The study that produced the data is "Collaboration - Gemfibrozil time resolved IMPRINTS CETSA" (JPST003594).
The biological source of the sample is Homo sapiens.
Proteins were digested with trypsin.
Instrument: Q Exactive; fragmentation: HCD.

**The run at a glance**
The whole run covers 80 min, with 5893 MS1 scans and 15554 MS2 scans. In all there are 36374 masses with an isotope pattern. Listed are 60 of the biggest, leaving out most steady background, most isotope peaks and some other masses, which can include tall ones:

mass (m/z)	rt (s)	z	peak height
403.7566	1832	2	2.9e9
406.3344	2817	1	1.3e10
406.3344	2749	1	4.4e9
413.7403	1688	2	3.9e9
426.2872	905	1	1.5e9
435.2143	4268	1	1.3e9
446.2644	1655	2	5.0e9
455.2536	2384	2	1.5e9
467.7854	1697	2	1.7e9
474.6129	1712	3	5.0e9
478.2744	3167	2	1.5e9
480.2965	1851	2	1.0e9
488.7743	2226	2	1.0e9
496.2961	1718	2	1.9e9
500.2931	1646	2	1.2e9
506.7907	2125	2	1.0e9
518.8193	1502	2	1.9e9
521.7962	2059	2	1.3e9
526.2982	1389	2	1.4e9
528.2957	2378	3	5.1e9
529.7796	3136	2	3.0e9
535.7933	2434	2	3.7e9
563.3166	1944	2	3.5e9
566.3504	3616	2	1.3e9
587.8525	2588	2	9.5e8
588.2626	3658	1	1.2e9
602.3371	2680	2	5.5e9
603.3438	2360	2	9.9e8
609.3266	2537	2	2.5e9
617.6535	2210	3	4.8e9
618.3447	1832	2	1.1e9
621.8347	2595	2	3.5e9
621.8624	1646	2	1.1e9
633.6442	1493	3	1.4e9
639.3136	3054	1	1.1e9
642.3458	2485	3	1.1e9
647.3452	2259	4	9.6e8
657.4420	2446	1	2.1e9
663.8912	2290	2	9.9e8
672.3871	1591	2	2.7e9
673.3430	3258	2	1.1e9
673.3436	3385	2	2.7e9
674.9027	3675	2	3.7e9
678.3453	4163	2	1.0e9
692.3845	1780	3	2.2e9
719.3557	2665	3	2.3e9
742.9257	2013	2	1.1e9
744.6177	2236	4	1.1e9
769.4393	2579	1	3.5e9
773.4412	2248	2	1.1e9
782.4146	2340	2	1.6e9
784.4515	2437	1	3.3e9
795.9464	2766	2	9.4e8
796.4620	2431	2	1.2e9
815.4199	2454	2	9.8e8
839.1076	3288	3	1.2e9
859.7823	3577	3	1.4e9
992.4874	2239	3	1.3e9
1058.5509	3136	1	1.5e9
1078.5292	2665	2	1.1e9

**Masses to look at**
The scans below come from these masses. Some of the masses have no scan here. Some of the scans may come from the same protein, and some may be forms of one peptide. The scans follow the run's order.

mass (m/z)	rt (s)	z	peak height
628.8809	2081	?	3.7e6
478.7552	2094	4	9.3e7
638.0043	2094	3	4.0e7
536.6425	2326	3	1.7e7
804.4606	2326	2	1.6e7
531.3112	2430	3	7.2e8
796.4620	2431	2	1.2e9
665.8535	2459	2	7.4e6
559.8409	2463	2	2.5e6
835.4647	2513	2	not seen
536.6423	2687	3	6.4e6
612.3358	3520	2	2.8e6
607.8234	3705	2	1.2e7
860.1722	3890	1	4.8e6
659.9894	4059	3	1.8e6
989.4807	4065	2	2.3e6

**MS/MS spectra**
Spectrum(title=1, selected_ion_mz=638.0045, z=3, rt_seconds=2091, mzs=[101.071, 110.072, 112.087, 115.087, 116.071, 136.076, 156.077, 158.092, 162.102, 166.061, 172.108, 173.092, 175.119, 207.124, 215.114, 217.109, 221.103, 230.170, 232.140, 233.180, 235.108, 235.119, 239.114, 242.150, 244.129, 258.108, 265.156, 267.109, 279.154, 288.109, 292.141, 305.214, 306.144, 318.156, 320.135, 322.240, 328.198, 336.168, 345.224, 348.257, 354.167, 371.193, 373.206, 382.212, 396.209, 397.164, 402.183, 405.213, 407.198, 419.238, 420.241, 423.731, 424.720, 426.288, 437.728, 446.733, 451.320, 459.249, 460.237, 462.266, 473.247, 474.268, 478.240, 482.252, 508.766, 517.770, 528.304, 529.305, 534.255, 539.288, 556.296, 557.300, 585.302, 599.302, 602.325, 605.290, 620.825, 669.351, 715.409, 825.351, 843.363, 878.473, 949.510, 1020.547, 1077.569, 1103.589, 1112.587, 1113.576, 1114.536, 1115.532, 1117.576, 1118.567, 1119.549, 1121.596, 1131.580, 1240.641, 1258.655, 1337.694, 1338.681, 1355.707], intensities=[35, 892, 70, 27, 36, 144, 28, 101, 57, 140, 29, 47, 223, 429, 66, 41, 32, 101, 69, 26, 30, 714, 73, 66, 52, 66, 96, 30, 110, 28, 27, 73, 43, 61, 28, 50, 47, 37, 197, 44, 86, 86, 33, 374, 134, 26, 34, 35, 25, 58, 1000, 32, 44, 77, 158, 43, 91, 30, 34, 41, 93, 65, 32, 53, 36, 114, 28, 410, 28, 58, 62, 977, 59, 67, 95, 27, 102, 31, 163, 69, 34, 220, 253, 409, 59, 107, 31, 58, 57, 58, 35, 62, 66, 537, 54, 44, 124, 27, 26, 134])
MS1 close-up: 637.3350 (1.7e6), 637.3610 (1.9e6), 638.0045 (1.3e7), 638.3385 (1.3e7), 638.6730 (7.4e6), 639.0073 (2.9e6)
Suggested sequence: [TMTpro]-DHPHTAAYLQELGR, secure, 99%
From: Putative peptidyl-tRNA hydrolase PTRHD1 (PTRHD1, Q6GMV3)
Peaks accounted for:
  175.119 y1
  232.140 y2
  345.224 y3
  474.268 y4
  602.325 y5
  715.409 y6
  878.473 y7
  949.510 y8
  1020.547 y9
  1121.596 y10
  1258.655 y11
  1355.707 y12
  420.241 b1
  557.300 b2
  279.154 b2^2
  396.209 b4^2
  446.733 b5^2
  482.252 b6^2
  517.770 b7^2
  599.302 b8^2
  158.092 y1-NH3
  215.114 y2-NH3
  328.198 y3-NH3
  585.302 y5-NH3
  1103.589 y10-H2O
  1240.641 y11-H2O
  620.825 y11-H2O^2
  1337.694 y12-H2O
  1338.681 y12-NH3
  669.351 y12-H2O^2
  539.288 b2-H2O
  437.728 b5-H2O^2
  473.247 b6-H2O^2
  508.766 b7-H2O^2
  529.305 a2
  173.092 int. TA
  207.124 int. HP-CO
  221.103 int. HT-H2O
  235.108 int. AY
  235.119 int. HP
  239.114 int. HT
  242.150 int. LQ
  244.129 int. TAA
  258.108 int. QE
  306.144 int. AAY
  318.156 int. PHT-H2O
  336.168 int. PHT
  371.193 int. LQE
  405.213 int. YLQ
  478.240 int. PHTAA
  534.255 int. YLQE
  101.071 immonium Q
  110.072 immonium H
  112.087 immonium R-NH3
  136.076 immonium Y
  305.214 whole tag

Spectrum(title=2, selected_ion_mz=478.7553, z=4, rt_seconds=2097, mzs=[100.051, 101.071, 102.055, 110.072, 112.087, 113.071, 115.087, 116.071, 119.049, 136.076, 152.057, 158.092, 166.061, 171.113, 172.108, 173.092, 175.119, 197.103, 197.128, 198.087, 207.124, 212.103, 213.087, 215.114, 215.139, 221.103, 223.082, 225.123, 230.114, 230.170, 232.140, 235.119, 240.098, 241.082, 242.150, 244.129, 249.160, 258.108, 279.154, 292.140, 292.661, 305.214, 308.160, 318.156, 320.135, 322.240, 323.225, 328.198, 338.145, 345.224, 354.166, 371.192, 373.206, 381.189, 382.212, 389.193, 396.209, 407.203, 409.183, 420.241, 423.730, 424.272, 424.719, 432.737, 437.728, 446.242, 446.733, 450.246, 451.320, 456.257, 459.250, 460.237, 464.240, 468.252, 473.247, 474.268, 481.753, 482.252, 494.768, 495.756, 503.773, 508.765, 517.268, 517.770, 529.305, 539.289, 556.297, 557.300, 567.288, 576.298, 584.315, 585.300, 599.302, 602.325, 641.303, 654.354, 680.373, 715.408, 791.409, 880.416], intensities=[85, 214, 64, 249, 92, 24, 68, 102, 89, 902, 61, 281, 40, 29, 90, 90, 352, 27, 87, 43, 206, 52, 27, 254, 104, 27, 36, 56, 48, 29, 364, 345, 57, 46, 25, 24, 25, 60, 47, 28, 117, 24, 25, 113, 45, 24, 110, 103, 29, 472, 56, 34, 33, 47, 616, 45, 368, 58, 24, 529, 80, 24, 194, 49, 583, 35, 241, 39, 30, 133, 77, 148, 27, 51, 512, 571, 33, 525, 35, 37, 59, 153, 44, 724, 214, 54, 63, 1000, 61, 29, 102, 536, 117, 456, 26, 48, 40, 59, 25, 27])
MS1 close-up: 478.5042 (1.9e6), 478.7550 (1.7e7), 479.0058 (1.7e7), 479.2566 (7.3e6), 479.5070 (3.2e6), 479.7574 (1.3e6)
Same neutral mass as scan 1, at another charge and at about the same time. The peaks in common include that scan's b7^2, b8^2, y1, y2, y3, y4, y5 and y6.
Suggested sequence: [TMTpro]-DHPHTAAYLQELGR, secure, 99%
From: Putative peptidyl-tRNA hydrolase PTRHD1 (PTRHD1, Q6GMV3)
Peaks accounted for:
  175.119 y1
  232.140 y2
  345.224 y3
  474.268 y4
  602.325 y5
  715.408 y6
  420.241 b1
  557.300 b2
  279.154 b2^2
  654.354 b3
  791.409 b4
  396.209 b4^2
  446.733 b5^2
  482.252 b6^2
  517.770 b7^2
  599.302 b8^2
  158.092 y1-NH3
  215.114 y2-NH3
  328.198 y3-NH3
  456.257 y4-H2O
  584.315 y5-H2O
  585.300 y5-NH3
  292.661 y5-H2O^2
  539.289 b2-H2O
  437.728 b5-H2O^2
  473.247 b6-H2O^2
  508.765 b7-H2O^2
  529.305 a2
  171.113 int. LG
  173.092 int. TA
  207.124 int. HP-CO
  230.114 int. QE-CO
  235.119 int. HP
  240.098 int. QE-H2O
  242.150 int. LQ
  244.129 int. TAA
  258.108 int. QE
  371.192 int. LQE
  381.189 int. HTAA
  407.203 int. PHTA
  641.303 int. PHTAAY
  101.071 immonium Q
  102.055 immonium E
  110.072 immonium H
  112.087 immonium R-NH3
  136.076 immonium Y
  305.214 whole tag

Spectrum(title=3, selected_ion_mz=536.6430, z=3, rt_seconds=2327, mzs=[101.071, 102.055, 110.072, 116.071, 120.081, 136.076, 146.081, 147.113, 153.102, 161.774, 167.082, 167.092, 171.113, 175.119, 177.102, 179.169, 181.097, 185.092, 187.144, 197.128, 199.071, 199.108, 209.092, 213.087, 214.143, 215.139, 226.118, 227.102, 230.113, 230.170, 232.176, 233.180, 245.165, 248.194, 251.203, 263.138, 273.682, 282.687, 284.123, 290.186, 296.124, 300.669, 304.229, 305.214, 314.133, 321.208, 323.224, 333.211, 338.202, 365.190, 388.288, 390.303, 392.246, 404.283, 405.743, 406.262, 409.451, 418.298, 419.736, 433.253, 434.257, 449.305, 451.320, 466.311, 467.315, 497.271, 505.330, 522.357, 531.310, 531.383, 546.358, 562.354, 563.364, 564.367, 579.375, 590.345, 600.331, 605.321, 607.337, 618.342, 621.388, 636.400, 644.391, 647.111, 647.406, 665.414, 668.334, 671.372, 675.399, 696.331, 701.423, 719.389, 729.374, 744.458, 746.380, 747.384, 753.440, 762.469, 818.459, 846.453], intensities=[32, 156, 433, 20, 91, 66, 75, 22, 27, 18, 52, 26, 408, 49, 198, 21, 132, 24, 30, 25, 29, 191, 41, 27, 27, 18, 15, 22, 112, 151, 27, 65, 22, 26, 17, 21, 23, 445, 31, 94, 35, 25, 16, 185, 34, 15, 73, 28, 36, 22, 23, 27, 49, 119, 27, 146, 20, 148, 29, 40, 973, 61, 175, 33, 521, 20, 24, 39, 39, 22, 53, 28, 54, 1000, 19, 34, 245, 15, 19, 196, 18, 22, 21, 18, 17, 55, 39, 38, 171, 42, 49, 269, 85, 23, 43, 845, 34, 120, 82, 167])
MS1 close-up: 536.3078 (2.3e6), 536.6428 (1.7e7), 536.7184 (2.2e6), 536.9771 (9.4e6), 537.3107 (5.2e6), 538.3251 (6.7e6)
Suggested sequence: [TMTpro]-EPSEVPTP[Oxidation]K[TMTpro], probable, 90%
From: High mobility group protein HMG-I/HMG-Y (HMGA1, P17096)
Peaks accounted for:
  451.320 y1
  564.367 y2
  282.687 y2^2
  665.414 y3
  333.211 y3^2
  762.469 y4
  434.257 b1
  531.310 b2
  618.342 b3
  747.384 b4
  846.453 b5
  546.358 y2-H2O
  647.406 y3-H2O
  744.458 y4-H2O
  600.331 b3-H2O
  729.374 b4-H2O
  406.262 a1
  590.345 a3
  719.389 a4
  818.459 a5
  167.082 int. PS-H2O
  171.113 int. PT-CO
  181.097 int. PT-H2O
  185.092 int. PS
  197.128 int. VP
  199.108 int. PT
  296.124 int. PSE-H2O
  314.133 int. PSE
  102.055 immonium E
  305.214 whole tag

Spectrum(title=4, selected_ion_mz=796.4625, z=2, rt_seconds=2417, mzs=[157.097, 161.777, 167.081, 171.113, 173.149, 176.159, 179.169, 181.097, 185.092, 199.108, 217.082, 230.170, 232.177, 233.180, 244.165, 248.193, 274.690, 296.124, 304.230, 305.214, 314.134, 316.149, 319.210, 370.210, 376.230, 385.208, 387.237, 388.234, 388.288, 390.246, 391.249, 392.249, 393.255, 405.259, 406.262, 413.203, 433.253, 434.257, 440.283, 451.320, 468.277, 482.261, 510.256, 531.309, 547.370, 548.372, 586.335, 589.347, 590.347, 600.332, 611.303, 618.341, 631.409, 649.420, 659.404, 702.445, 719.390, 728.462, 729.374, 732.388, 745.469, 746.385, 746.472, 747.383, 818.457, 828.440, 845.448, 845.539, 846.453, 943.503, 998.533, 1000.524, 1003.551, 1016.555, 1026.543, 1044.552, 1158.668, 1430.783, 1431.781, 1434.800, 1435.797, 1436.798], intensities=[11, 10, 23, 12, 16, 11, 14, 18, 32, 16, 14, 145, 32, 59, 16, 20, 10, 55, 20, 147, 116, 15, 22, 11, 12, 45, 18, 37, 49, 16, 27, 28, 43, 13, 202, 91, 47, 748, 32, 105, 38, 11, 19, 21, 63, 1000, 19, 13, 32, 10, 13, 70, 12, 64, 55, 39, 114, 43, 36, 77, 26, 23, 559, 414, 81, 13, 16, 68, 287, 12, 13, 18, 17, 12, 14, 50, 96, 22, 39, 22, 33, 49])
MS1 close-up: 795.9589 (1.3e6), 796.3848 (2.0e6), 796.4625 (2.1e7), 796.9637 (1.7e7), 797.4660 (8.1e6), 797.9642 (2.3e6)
Compared with scan 3, this peptide measures about 16.00 Da lighter. Shared peaks include that scan's b1, b2, b3, b4, b5 and y1. Shifted by that mass: that scan's y2 to 548.372, y3 to 649.420, y4 to 746.472.
Suggested sequence: [TMTpro]-EPSEVPTPK[TMTpro], secure, 99%
From: High mobility group protein HMG-I/HMG-Y (HMGA1, P17096)
Peaks accounted for:
  451.320 y1
  548.372 y2
  649.420 y3
  746.472 y4
  845.539 y5
  1158.668 y8
  434.257 b1
  531.309 b2
  618.341 b3
  747.383 b4
  846.453 b5
  943.503 b6
  1044.552 b7
  631.409 y3-H2O
  728.462 y4-H2O
  600.332 b3-H2O
  729.374 b4-H2O
  828.440 b5-H2O
  1026.543 b7-H2O
  406.262 a1
  590.347 a3
  719.390 a4
  818.457 a5
  1016.555 a7
  157.097 int. PS-CO
  167.081 int. PS-H2O
  171.113 int. PT-CO
  181.097 int. PT-H2O
  185.092 int. PS
  199.108 int. PT
  217.082 int. SE
  296.124 int. PSE-H2O
  314.134 int. PSE
  316.149 int. SEV
  413.203 int. PSEV
  510.256 int. PSEVP
  611.303 int. PSEVPT
  305.214 whole tag

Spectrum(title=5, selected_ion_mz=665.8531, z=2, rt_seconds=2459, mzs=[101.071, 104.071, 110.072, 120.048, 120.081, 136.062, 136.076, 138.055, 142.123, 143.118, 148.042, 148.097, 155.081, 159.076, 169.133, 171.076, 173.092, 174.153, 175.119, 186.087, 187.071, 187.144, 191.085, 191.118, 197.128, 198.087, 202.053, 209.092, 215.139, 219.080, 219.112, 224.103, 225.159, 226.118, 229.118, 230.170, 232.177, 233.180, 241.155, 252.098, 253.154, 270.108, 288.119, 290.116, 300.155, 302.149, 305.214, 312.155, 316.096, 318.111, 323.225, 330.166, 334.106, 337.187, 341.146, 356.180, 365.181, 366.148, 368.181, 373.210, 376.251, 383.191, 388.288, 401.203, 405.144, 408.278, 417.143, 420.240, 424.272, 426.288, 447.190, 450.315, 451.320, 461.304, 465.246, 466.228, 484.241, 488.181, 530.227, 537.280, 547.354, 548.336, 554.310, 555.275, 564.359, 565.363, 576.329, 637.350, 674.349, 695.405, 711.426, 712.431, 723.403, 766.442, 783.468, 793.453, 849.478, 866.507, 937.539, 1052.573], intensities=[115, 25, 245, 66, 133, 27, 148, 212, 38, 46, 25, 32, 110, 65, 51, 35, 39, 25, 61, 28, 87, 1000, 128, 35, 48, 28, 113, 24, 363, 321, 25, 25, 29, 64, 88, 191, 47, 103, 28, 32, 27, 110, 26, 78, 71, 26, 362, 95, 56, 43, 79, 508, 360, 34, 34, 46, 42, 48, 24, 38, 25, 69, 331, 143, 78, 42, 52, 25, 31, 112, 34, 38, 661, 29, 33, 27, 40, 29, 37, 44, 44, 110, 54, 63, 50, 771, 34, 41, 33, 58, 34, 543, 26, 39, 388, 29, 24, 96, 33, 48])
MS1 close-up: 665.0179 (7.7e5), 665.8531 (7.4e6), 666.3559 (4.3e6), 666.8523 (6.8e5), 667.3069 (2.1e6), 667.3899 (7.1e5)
Suggested sequence: TLDAM[Oxidation]AFNK[TMTpro], secure, 99%
From: Beta-hexosaminidase subunit beta (HEXB, P07686)
Peaks accounted for:
  451.320 y1
  565.363 y2
  712.431 y3
  783.468 y4
  215.139 b2
  330.166 b3
  401.203 b4
  547.354 y2-H2O
  548.336 y2-NH3
  695.405 y3-NH3
  766.442 y4-NH3
  866.507 y5-CH4SO
  937.539 y6-CH4SO
  1052.573 y7-CH4SO
  197.128 b2-H2O
  312.155 b3-H2O
  383.191 b4-H2O
  484.241 b5-CH4SO
  530.227 b5-H2O
  555.275 b6-CH4SO
  187.144 a2
  373.210 a4
  159.076 int. DA-CO
  187.071 int. DA
  191.085 int. AM[Oxidation]-CO
  191.118 int. AF-CO
  219.080 int. AM[Oxidation]
  219.112 int. AF
  229.118 int. LD
  290.116 int. AM[Oxidation]A
  300.155 int. LDA
  334.106 int. DAM[Oxidation]
  366.148 int. M[Oxidation]AF
  405.144 int. DAM[Oxidation]A
  447.190 int. LDAM[Oxidation]
  120.081 immonium F
  305.214 whole tag

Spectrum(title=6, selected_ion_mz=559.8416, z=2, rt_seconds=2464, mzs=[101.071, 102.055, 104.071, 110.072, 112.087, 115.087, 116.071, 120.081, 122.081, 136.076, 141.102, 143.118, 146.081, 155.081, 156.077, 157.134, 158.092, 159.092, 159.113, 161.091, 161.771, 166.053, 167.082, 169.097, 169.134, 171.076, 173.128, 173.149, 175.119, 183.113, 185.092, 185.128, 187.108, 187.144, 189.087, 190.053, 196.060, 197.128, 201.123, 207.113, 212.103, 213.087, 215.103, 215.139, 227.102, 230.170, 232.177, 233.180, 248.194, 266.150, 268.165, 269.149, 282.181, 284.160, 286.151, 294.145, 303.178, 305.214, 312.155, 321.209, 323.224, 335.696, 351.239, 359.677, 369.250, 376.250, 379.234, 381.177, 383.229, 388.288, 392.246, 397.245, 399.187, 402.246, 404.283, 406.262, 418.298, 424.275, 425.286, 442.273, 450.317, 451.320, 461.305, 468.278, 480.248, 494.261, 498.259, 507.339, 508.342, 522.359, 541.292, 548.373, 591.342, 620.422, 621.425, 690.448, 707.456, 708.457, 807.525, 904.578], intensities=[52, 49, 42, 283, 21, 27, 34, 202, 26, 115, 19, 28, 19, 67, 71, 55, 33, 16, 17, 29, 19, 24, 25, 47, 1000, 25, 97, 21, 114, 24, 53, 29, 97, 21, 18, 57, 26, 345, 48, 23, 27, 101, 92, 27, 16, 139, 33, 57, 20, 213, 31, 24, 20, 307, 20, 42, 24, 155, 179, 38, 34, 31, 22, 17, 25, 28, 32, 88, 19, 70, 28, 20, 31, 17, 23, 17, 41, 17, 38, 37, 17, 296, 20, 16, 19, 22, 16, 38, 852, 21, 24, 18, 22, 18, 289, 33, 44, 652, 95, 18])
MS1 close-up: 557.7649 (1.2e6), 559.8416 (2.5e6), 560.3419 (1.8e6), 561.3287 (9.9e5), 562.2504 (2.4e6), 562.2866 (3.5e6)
Suggested sequence: VDPVSLGK[TMTpro], secure, 99%
From: G protein-regulated inducer of neurite outgrowth 1 (GPRIN1, Q7Z2K8)
Peaks accounted for:
  451.320 y1
  508.342 y2
  621.425 y3
  708.457 y4
  807.525 y5
  904.578 y6
  215.103 b2
  312.155 b3
  498.259 b5
  690.448 y4-H2O
  294.145 b3-H2O
  480.248 b5-H2O
  187.108 a2
  284.160 a3
  397.245 int. PVSL
  399.187 int. DPVS
  305.214 whole tag

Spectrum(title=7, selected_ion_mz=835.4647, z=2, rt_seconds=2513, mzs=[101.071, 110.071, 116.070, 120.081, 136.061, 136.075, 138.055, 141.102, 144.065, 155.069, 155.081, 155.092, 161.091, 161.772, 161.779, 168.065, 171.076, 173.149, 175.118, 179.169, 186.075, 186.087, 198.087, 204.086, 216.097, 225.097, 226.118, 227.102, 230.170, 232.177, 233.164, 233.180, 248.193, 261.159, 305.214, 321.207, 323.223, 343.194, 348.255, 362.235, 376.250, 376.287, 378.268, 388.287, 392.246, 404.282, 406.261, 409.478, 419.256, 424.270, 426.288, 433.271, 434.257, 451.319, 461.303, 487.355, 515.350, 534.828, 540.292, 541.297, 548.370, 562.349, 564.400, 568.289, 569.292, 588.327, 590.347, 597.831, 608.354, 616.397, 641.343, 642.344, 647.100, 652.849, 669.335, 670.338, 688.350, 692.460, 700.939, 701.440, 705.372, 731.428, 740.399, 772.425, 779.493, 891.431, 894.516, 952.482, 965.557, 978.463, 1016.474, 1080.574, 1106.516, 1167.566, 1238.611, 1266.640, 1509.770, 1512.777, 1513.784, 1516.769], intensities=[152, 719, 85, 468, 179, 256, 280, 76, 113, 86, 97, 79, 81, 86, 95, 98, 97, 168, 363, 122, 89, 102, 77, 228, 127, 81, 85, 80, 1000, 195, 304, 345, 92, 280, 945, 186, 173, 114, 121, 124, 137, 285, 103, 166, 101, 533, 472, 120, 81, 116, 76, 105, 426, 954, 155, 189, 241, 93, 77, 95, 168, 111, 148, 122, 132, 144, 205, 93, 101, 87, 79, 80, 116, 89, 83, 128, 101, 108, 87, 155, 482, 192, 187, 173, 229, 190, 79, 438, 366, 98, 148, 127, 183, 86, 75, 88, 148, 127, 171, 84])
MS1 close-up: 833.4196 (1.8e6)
Suggested sequence: [TMTpro]-VGEN[Deamidated]ADSQIK[TMTpro], secure, 99%
From: Histone H1.0 (H1-0, P07305)
Peaks accounted for:
  451.319 y1
  564.400 y2
  692.460 y3
  779.493 y4
  894.516 y5
  965.557 y6
  1080.574 y7
  1266.640 y9
  404.282 b1
  461.303 b2
  590.347 b3
  705.372 b4
  891.431 b6
  978.463 b7
  1106.516 b8
  688.350 b4-NH3
  376.287 a1
  562.349 a3
  101.071 immonium Q
  305.214 whole tag

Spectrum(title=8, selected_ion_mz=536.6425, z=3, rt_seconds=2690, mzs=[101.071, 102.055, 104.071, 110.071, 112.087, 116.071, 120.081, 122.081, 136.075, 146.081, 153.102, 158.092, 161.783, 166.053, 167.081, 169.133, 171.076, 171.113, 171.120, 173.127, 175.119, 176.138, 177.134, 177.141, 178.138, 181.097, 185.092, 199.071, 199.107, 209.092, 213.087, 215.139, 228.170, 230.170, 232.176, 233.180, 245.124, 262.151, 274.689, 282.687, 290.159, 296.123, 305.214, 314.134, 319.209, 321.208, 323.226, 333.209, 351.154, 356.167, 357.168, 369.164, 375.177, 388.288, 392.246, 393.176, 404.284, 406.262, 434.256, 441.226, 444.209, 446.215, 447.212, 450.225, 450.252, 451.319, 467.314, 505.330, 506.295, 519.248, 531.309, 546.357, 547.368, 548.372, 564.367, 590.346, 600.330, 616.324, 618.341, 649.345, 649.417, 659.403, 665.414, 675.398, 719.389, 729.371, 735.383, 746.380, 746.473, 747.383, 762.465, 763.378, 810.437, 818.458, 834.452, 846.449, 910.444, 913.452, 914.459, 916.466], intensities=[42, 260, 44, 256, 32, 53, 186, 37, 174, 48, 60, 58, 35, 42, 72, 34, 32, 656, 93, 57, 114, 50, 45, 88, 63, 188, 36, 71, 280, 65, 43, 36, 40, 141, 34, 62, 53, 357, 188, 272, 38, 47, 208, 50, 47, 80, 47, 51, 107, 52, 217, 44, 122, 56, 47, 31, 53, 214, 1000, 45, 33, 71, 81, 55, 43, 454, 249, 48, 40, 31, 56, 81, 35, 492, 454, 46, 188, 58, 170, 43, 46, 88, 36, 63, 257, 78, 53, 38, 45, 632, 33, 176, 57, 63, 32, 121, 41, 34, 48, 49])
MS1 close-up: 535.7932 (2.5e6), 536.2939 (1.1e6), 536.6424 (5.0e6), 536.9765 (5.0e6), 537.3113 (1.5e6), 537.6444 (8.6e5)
Same precursor as scan 3, but 6 min later. The peaks in common include that scan's b4, b5, y1, y2, y2^2, y3, y3^2 and y4.
Suggested sequence: [TMTpro]-EPSEVPTP[Oxidation]K[TMTpro], favoured, 70% / [TMTpro]-EPSEVP[Oxidation]TPK[TMTpro], outside chance, 5%
The doubt is over which residue is modified.
From: High mobility group protein HMG-I/HMG-Y (HMGA1, P17096), if the peptide is right
Peaks accounted for (top candidate):
  451.319 y1
  564.367 y2
  282.687 y2^2
  665.414 y3
  333.209 y3^2
  762.465 y4
  434.256 b1
  531.309 b2
  618.341 b3
  747.383 b4
  846.449 b5
  546.357 y2-H2O
  600.330 b3-H2O
  729.371 b4-H2O
  406.262 a1
  590.346 a3
  719.389 a4
  818.458 a5
  296.123 int. PSE-H2O
  314.134 int. PSE
  102.055 immonium E
  305.214 whole tag

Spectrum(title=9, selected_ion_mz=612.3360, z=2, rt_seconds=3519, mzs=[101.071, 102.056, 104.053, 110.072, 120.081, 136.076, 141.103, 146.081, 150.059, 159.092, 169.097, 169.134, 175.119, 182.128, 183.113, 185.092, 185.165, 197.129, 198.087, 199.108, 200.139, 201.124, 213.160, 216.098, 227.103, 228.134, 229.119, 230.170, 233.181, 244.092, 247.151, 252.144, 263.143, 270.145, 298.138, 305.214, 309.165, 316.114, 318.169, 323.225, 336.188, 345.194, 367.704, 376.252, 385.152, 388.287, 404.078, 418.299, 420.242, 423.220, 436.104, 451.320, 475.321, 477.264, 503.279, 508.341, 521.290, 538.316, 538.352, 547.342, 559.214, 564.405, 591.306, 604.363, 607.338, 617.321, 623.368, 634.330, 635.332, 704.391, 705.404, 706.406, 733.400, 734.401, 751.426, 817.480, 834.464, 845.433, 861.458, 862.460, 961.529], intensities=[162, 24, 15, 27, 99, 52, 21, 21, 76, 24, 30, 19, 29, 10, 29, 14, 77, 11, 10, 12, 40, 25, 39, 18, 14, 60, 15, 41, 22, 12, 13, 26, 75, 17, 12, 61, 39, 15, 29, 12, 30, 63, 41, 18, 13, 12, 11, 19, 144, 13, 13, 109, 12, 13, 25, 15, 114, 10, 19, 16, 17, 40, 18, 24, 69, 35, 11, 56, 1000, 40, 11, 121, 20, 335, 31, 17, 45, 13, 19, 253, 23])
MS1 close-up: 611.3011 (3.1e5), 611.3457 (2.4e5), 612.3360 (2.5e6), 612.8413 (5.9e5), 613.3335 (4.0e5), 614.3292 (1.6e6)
Suggested sequence: [TMTpro]-DTNVQVLM, secure, 99%
From: Protein arginine N-methyltransferase 5 (PRMT5, O14744)
Peaks accounted for:
  150.059 y1
  263.143 y2
  420.242 b1
  521.290 b2
  635.332 b3
  734.401 b4
  862.460 b5
  961.529 b6
  503.279 b2-H2O
  617.321 b3-H2O
  845.433 b5-NH3
  607.338 a3
  706.406 a4
  834.464 a5
  185.165 int. VL-CO
  198.087 int. TN-H2O
  200.139 int. VQ-CO
  213.160 int. VL
  216.098 int. TN
  228.134 int. VQ
  101.071 immonium Q
  104.053 immonium M
  305.214 whole tag

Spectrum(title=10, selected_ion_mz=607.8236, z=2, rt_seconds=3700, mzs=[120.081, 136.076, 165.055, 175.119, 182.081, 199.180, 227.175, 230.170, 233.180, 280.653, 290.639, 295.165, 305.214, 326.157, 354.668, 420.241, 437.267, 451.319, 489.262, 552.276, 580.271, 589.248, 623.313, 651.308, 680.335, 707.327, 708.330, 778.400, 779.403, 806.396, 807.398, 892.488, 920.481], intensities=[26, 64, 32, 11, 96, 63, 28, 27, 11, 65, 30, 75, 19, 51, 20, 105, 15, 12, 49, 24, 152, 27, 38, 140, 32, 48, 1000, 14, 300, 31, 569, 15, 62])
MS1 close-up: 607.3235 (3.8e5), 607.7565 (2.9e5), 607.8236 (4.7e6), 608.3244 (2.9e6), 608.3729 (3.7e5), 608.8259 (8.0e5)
Suggested sequence: [TMTpro]-DC[Carbamidomethyl]AGVILY, secure, 99%
From: Isovaleryl-CoA dehydrogenase, mitochondrial (IVD, P26440)
Peaks accounted for:
  182.081 y1
  295.165 y2
  420.241 b1
  580.271 b2
  651.308 b3
  708.330 b4
  807.398 b5
  920.481 b6
  552.276 a2
  623.313 a3
  680.335 a4
  779.403 a5
  892.488 a6
  199.180 int. IL-CO
  227.175 int. IL
  136.076 immonium Y
  305.214 whole tag

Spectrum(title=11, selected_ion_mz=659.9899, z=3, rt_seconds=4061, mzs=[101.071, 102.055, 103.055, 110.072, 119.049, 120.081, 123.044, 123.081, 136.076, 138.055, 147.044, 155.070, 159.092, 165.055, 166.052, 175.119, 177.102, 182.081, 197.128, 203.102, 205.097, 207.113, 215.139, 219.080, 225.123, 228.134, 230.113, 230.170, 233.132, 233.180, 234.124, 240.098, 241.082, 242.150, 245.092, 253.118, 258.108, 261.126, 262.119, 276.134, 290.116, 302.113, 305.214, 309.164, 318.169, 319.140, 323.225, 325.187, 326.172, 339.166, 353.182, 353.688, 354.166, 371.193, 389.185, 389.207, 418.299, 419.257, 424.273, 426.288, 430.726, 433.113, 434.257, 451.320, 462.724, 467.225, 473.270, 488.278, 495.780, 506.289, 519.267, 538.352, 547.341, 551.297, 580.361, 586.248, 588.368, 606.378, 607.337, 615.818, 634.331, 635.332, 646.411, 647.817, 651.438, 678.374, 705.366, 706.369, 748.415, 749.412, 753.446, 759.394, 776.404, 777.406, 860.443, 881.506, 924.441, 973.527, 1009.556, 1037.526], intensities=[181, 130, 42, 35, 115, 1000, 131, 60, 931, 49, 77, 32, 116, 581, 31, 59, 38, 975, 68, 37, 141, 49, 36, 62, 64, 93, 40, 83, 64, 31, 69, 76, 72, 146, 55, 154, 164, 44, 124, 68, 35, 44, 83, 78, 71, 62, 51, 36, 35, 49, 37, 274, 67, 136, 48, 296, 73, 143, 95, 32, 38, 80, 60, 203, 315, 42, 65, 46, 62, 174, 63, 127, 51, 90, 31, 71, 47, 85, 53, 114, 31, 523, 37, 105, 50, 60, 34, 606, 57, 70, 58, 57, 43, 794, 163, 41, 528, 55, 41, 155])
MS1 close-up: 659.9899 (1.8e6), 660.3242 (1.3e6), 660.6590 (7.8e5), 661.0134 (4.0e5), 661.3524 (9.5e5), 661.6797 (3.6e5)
Suggested sequence: [TMTpro]-NSEAAM[Oxidation]LQELNFGAY, secure, 99%
From: Protein arginine N-methyltransferase 5 (PRMT5, O14744)
Peaks accounted for:
  182.081 y1
  253.118 y2
  419.257 b1
  506.289 b2
  635.332 b3
  706.369 b4
  777.406 b5
  924.441 b6
  1037.526 b7
  488.278 b2-H2O
  759.394 b5-H2O
  860.443 b6-CH4SO
  973.527 b7-CH4SO
  607.337 a3
  678.374 a4
  749.412 a5
  177.102 int. FG-CO
  205.097 int. FG
  219.080 int. AM[Oxidation]
  228.134 int. LN
  230.113 int. QE-CO
  233.132 int. M[Oxidation]L-CO
  234.124 int. NF-CO
  240.098 int. QE-H2O
  242.150 int. LQ
  258.108 int. QE
  261.126 int. M[Oxidation]L
  262.119 int. NF
  276.134 int. FGA
  290.116 int. AAM[Oxidation]
  319.140 int. NFG
  353.182 int. LQE-H2O
  371.193 int. LQE
  389.185 int. M[Oxidation]LQ
  101.071 immonium Q
  102.055 immonium E
  120.081 immonium F
  136.076 immonium Y
  305.214 whole tag

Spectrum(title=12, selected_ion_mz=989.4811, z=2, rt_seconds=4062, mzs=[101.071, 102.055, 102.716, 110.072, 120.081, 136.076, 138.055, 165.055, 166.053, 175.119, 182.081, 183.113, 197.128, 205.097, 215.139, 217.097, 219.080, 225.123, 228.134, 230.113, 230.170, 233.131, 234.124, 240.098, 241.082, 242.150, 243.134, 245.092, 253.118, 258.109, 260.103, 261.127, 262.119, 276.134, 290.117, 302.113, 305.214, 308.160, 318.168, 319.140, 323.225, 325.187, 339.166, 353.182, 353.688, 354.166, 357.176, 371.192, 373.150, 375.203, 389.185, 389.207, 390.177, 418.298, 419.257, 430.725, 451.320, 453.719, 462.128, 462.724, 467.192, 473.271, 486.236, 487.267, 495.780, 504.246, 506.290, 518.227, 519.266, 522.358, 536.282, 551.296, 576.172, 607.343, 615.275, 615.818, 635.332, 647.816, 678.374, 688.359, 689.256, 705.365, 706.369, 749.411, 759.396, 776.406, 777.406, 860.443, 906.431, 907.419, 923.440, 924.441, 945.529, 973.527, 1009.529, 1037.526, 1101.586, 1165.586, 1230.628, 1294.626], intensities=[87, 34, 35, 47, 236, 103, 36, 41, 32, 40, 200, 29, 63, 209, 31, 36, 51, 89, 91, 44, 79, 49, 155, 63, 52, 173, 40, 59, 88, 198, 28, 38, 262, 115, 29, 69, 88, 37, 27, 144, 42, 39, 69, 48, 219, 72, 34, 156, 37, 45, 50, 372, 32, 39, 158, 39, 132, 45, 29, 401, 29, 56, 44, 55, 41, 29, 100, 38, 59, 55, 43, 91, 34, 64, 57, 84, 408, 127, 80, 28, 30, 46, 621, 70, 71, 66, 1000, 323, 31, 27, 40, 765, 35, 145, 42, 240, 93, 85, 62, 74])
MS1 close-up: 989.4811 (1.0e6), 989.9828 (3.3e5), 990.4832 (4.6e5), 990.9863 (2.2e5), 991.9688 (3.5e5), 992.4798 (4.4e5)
The same neutral mass as scan 11, in a different charge state and at about the same time. The peaks in common include scan 11's b2, b3, b4, b5, b6, b7, y1 and y2.
Suggested sequence: [TMTpro]-NSEAAM[Oxidation]LQELNFGAY, secure, 99%
From: Protein arginine N-methyltransferase 5 (PRMT5, O14744)
Peaks accounted for:
  182.081 y1
  253.118 y2
  419.257 b1
  506.290 b2
  635.332 b3
  706.369 b4
  777.406 b5
  924.441 b6
  1037.526 b7
  1165.586 b8
  1294.626 b9
  688.359 b4-H2O
  759.396 b5-H2O
  860.443 b6-CH4SO
  906.431 b6-H2O
  907.419 b6-NH3
  973.527 b7-CH4SO
  1101.586 b8-CH4SO
  1230.628 b9-CH4SO
  678.374 a4
  749.411 a5
  1009.529 a7
  205.097 int. FG
  215.139 int. EL-CO
  219.080 int. AM[Oxidation]
  225.123 int. EL-H2O
  228.134 int. LN
  230.113 int. QE-CO
  233.131 int. M[Oxidation]L-CO
  234.124 int. NF-CO
  240.098 int. QE-H2O
  242.150 int. LQ
  243.134 int. EL
  258.109 int. QE
  261.127 int. M[Oxidation]L
  262.119 int. NF
  276.134 int. FGA
  290.117 int. AAM[Oxidation]
  319.140 int. NFG
  339.166 int. ELN-H2O
  353.182 int. LQE-H2O
  357.176 int. ELN
  371.192 int. LQE
  375.203 int. LNF
  389.185 int. M[Oxidation]LQ
  390.177 int. NFGA
  504.246 int. ELNF
  518.227 int. M[Oxidation]LQE
  101.071 immonium Q
  102.055 immonium E
  120.081 immonium F
  136.076 immonium Y
  305.214 whole tag

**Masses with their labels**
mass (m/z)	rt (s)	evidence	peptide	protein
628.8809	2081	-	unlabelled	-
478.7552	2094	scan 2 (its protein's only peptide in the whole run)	[TMTpro]-DHPHTAAYLQELGR	PTRHD1 (rests on one peptide)
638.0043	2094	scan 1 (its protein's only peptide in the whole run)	[TMTpro]-DHPHTAAYLQELGR	PTRHD1 (rests on one peptide)
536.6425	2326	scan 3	[TMTpro]-EPSEVPTP[Oxidation]K[TMTpro]	HMGA1
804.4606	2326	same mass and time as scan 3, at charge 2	[TMTpro]-EPSEVPTP[Oxidation]K[TMTpro]	HMGA1
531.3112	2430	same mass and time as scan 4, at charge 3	[TMTpro]-EPSEVPTPK[TMTpro]	HMGA1
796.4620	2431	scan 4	[TMTpro]-EPSEVPTPK[TMTpro]	HMGA1
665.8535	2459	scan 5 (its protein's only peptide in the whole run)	TLDAM[Oxidation]AFNK[TMTpro]	HEXB (rests on one peptide)
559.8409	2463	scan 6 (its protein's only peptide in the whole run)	VDPVSLGK[TMTpro]	GPRIN1 (rests on one peptide)
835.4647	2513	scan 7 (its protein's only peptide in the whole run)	[TMTpro]-VGEN[Deamidated]ADSQIK[TMTpro]	H1-0 (rests on one peptide)
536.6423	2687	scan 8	[TMTpro]-EPSEVPTP[Oxidation]K[TMTpro] (uncertain)	HMGA1, if the peptide is right
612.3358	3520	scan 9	[TMTpro]-DTNVQVLM	PRMT5
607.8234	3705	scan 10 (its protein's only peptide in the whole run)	[TMTpro]-DC[Carbamidomethyl]AGVILY	IVD (rests on one peptide)
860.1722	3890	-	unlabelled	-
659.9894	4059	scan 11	[TMTpro]-NSEAAM[Oxidation]LQELNFGAY	PRMT5
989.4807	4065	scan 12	[TMTpro]-NSEAAM[Oxidation]LQELNFGAY	PRMT5

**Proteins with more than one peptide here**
- Scans 9, 11 and 12: 2 peptides of Protein arginine N-methyltransferase 5 (PRMT5, O14744). These scans cover residues 102-116 and 355-362 of its 637 residues.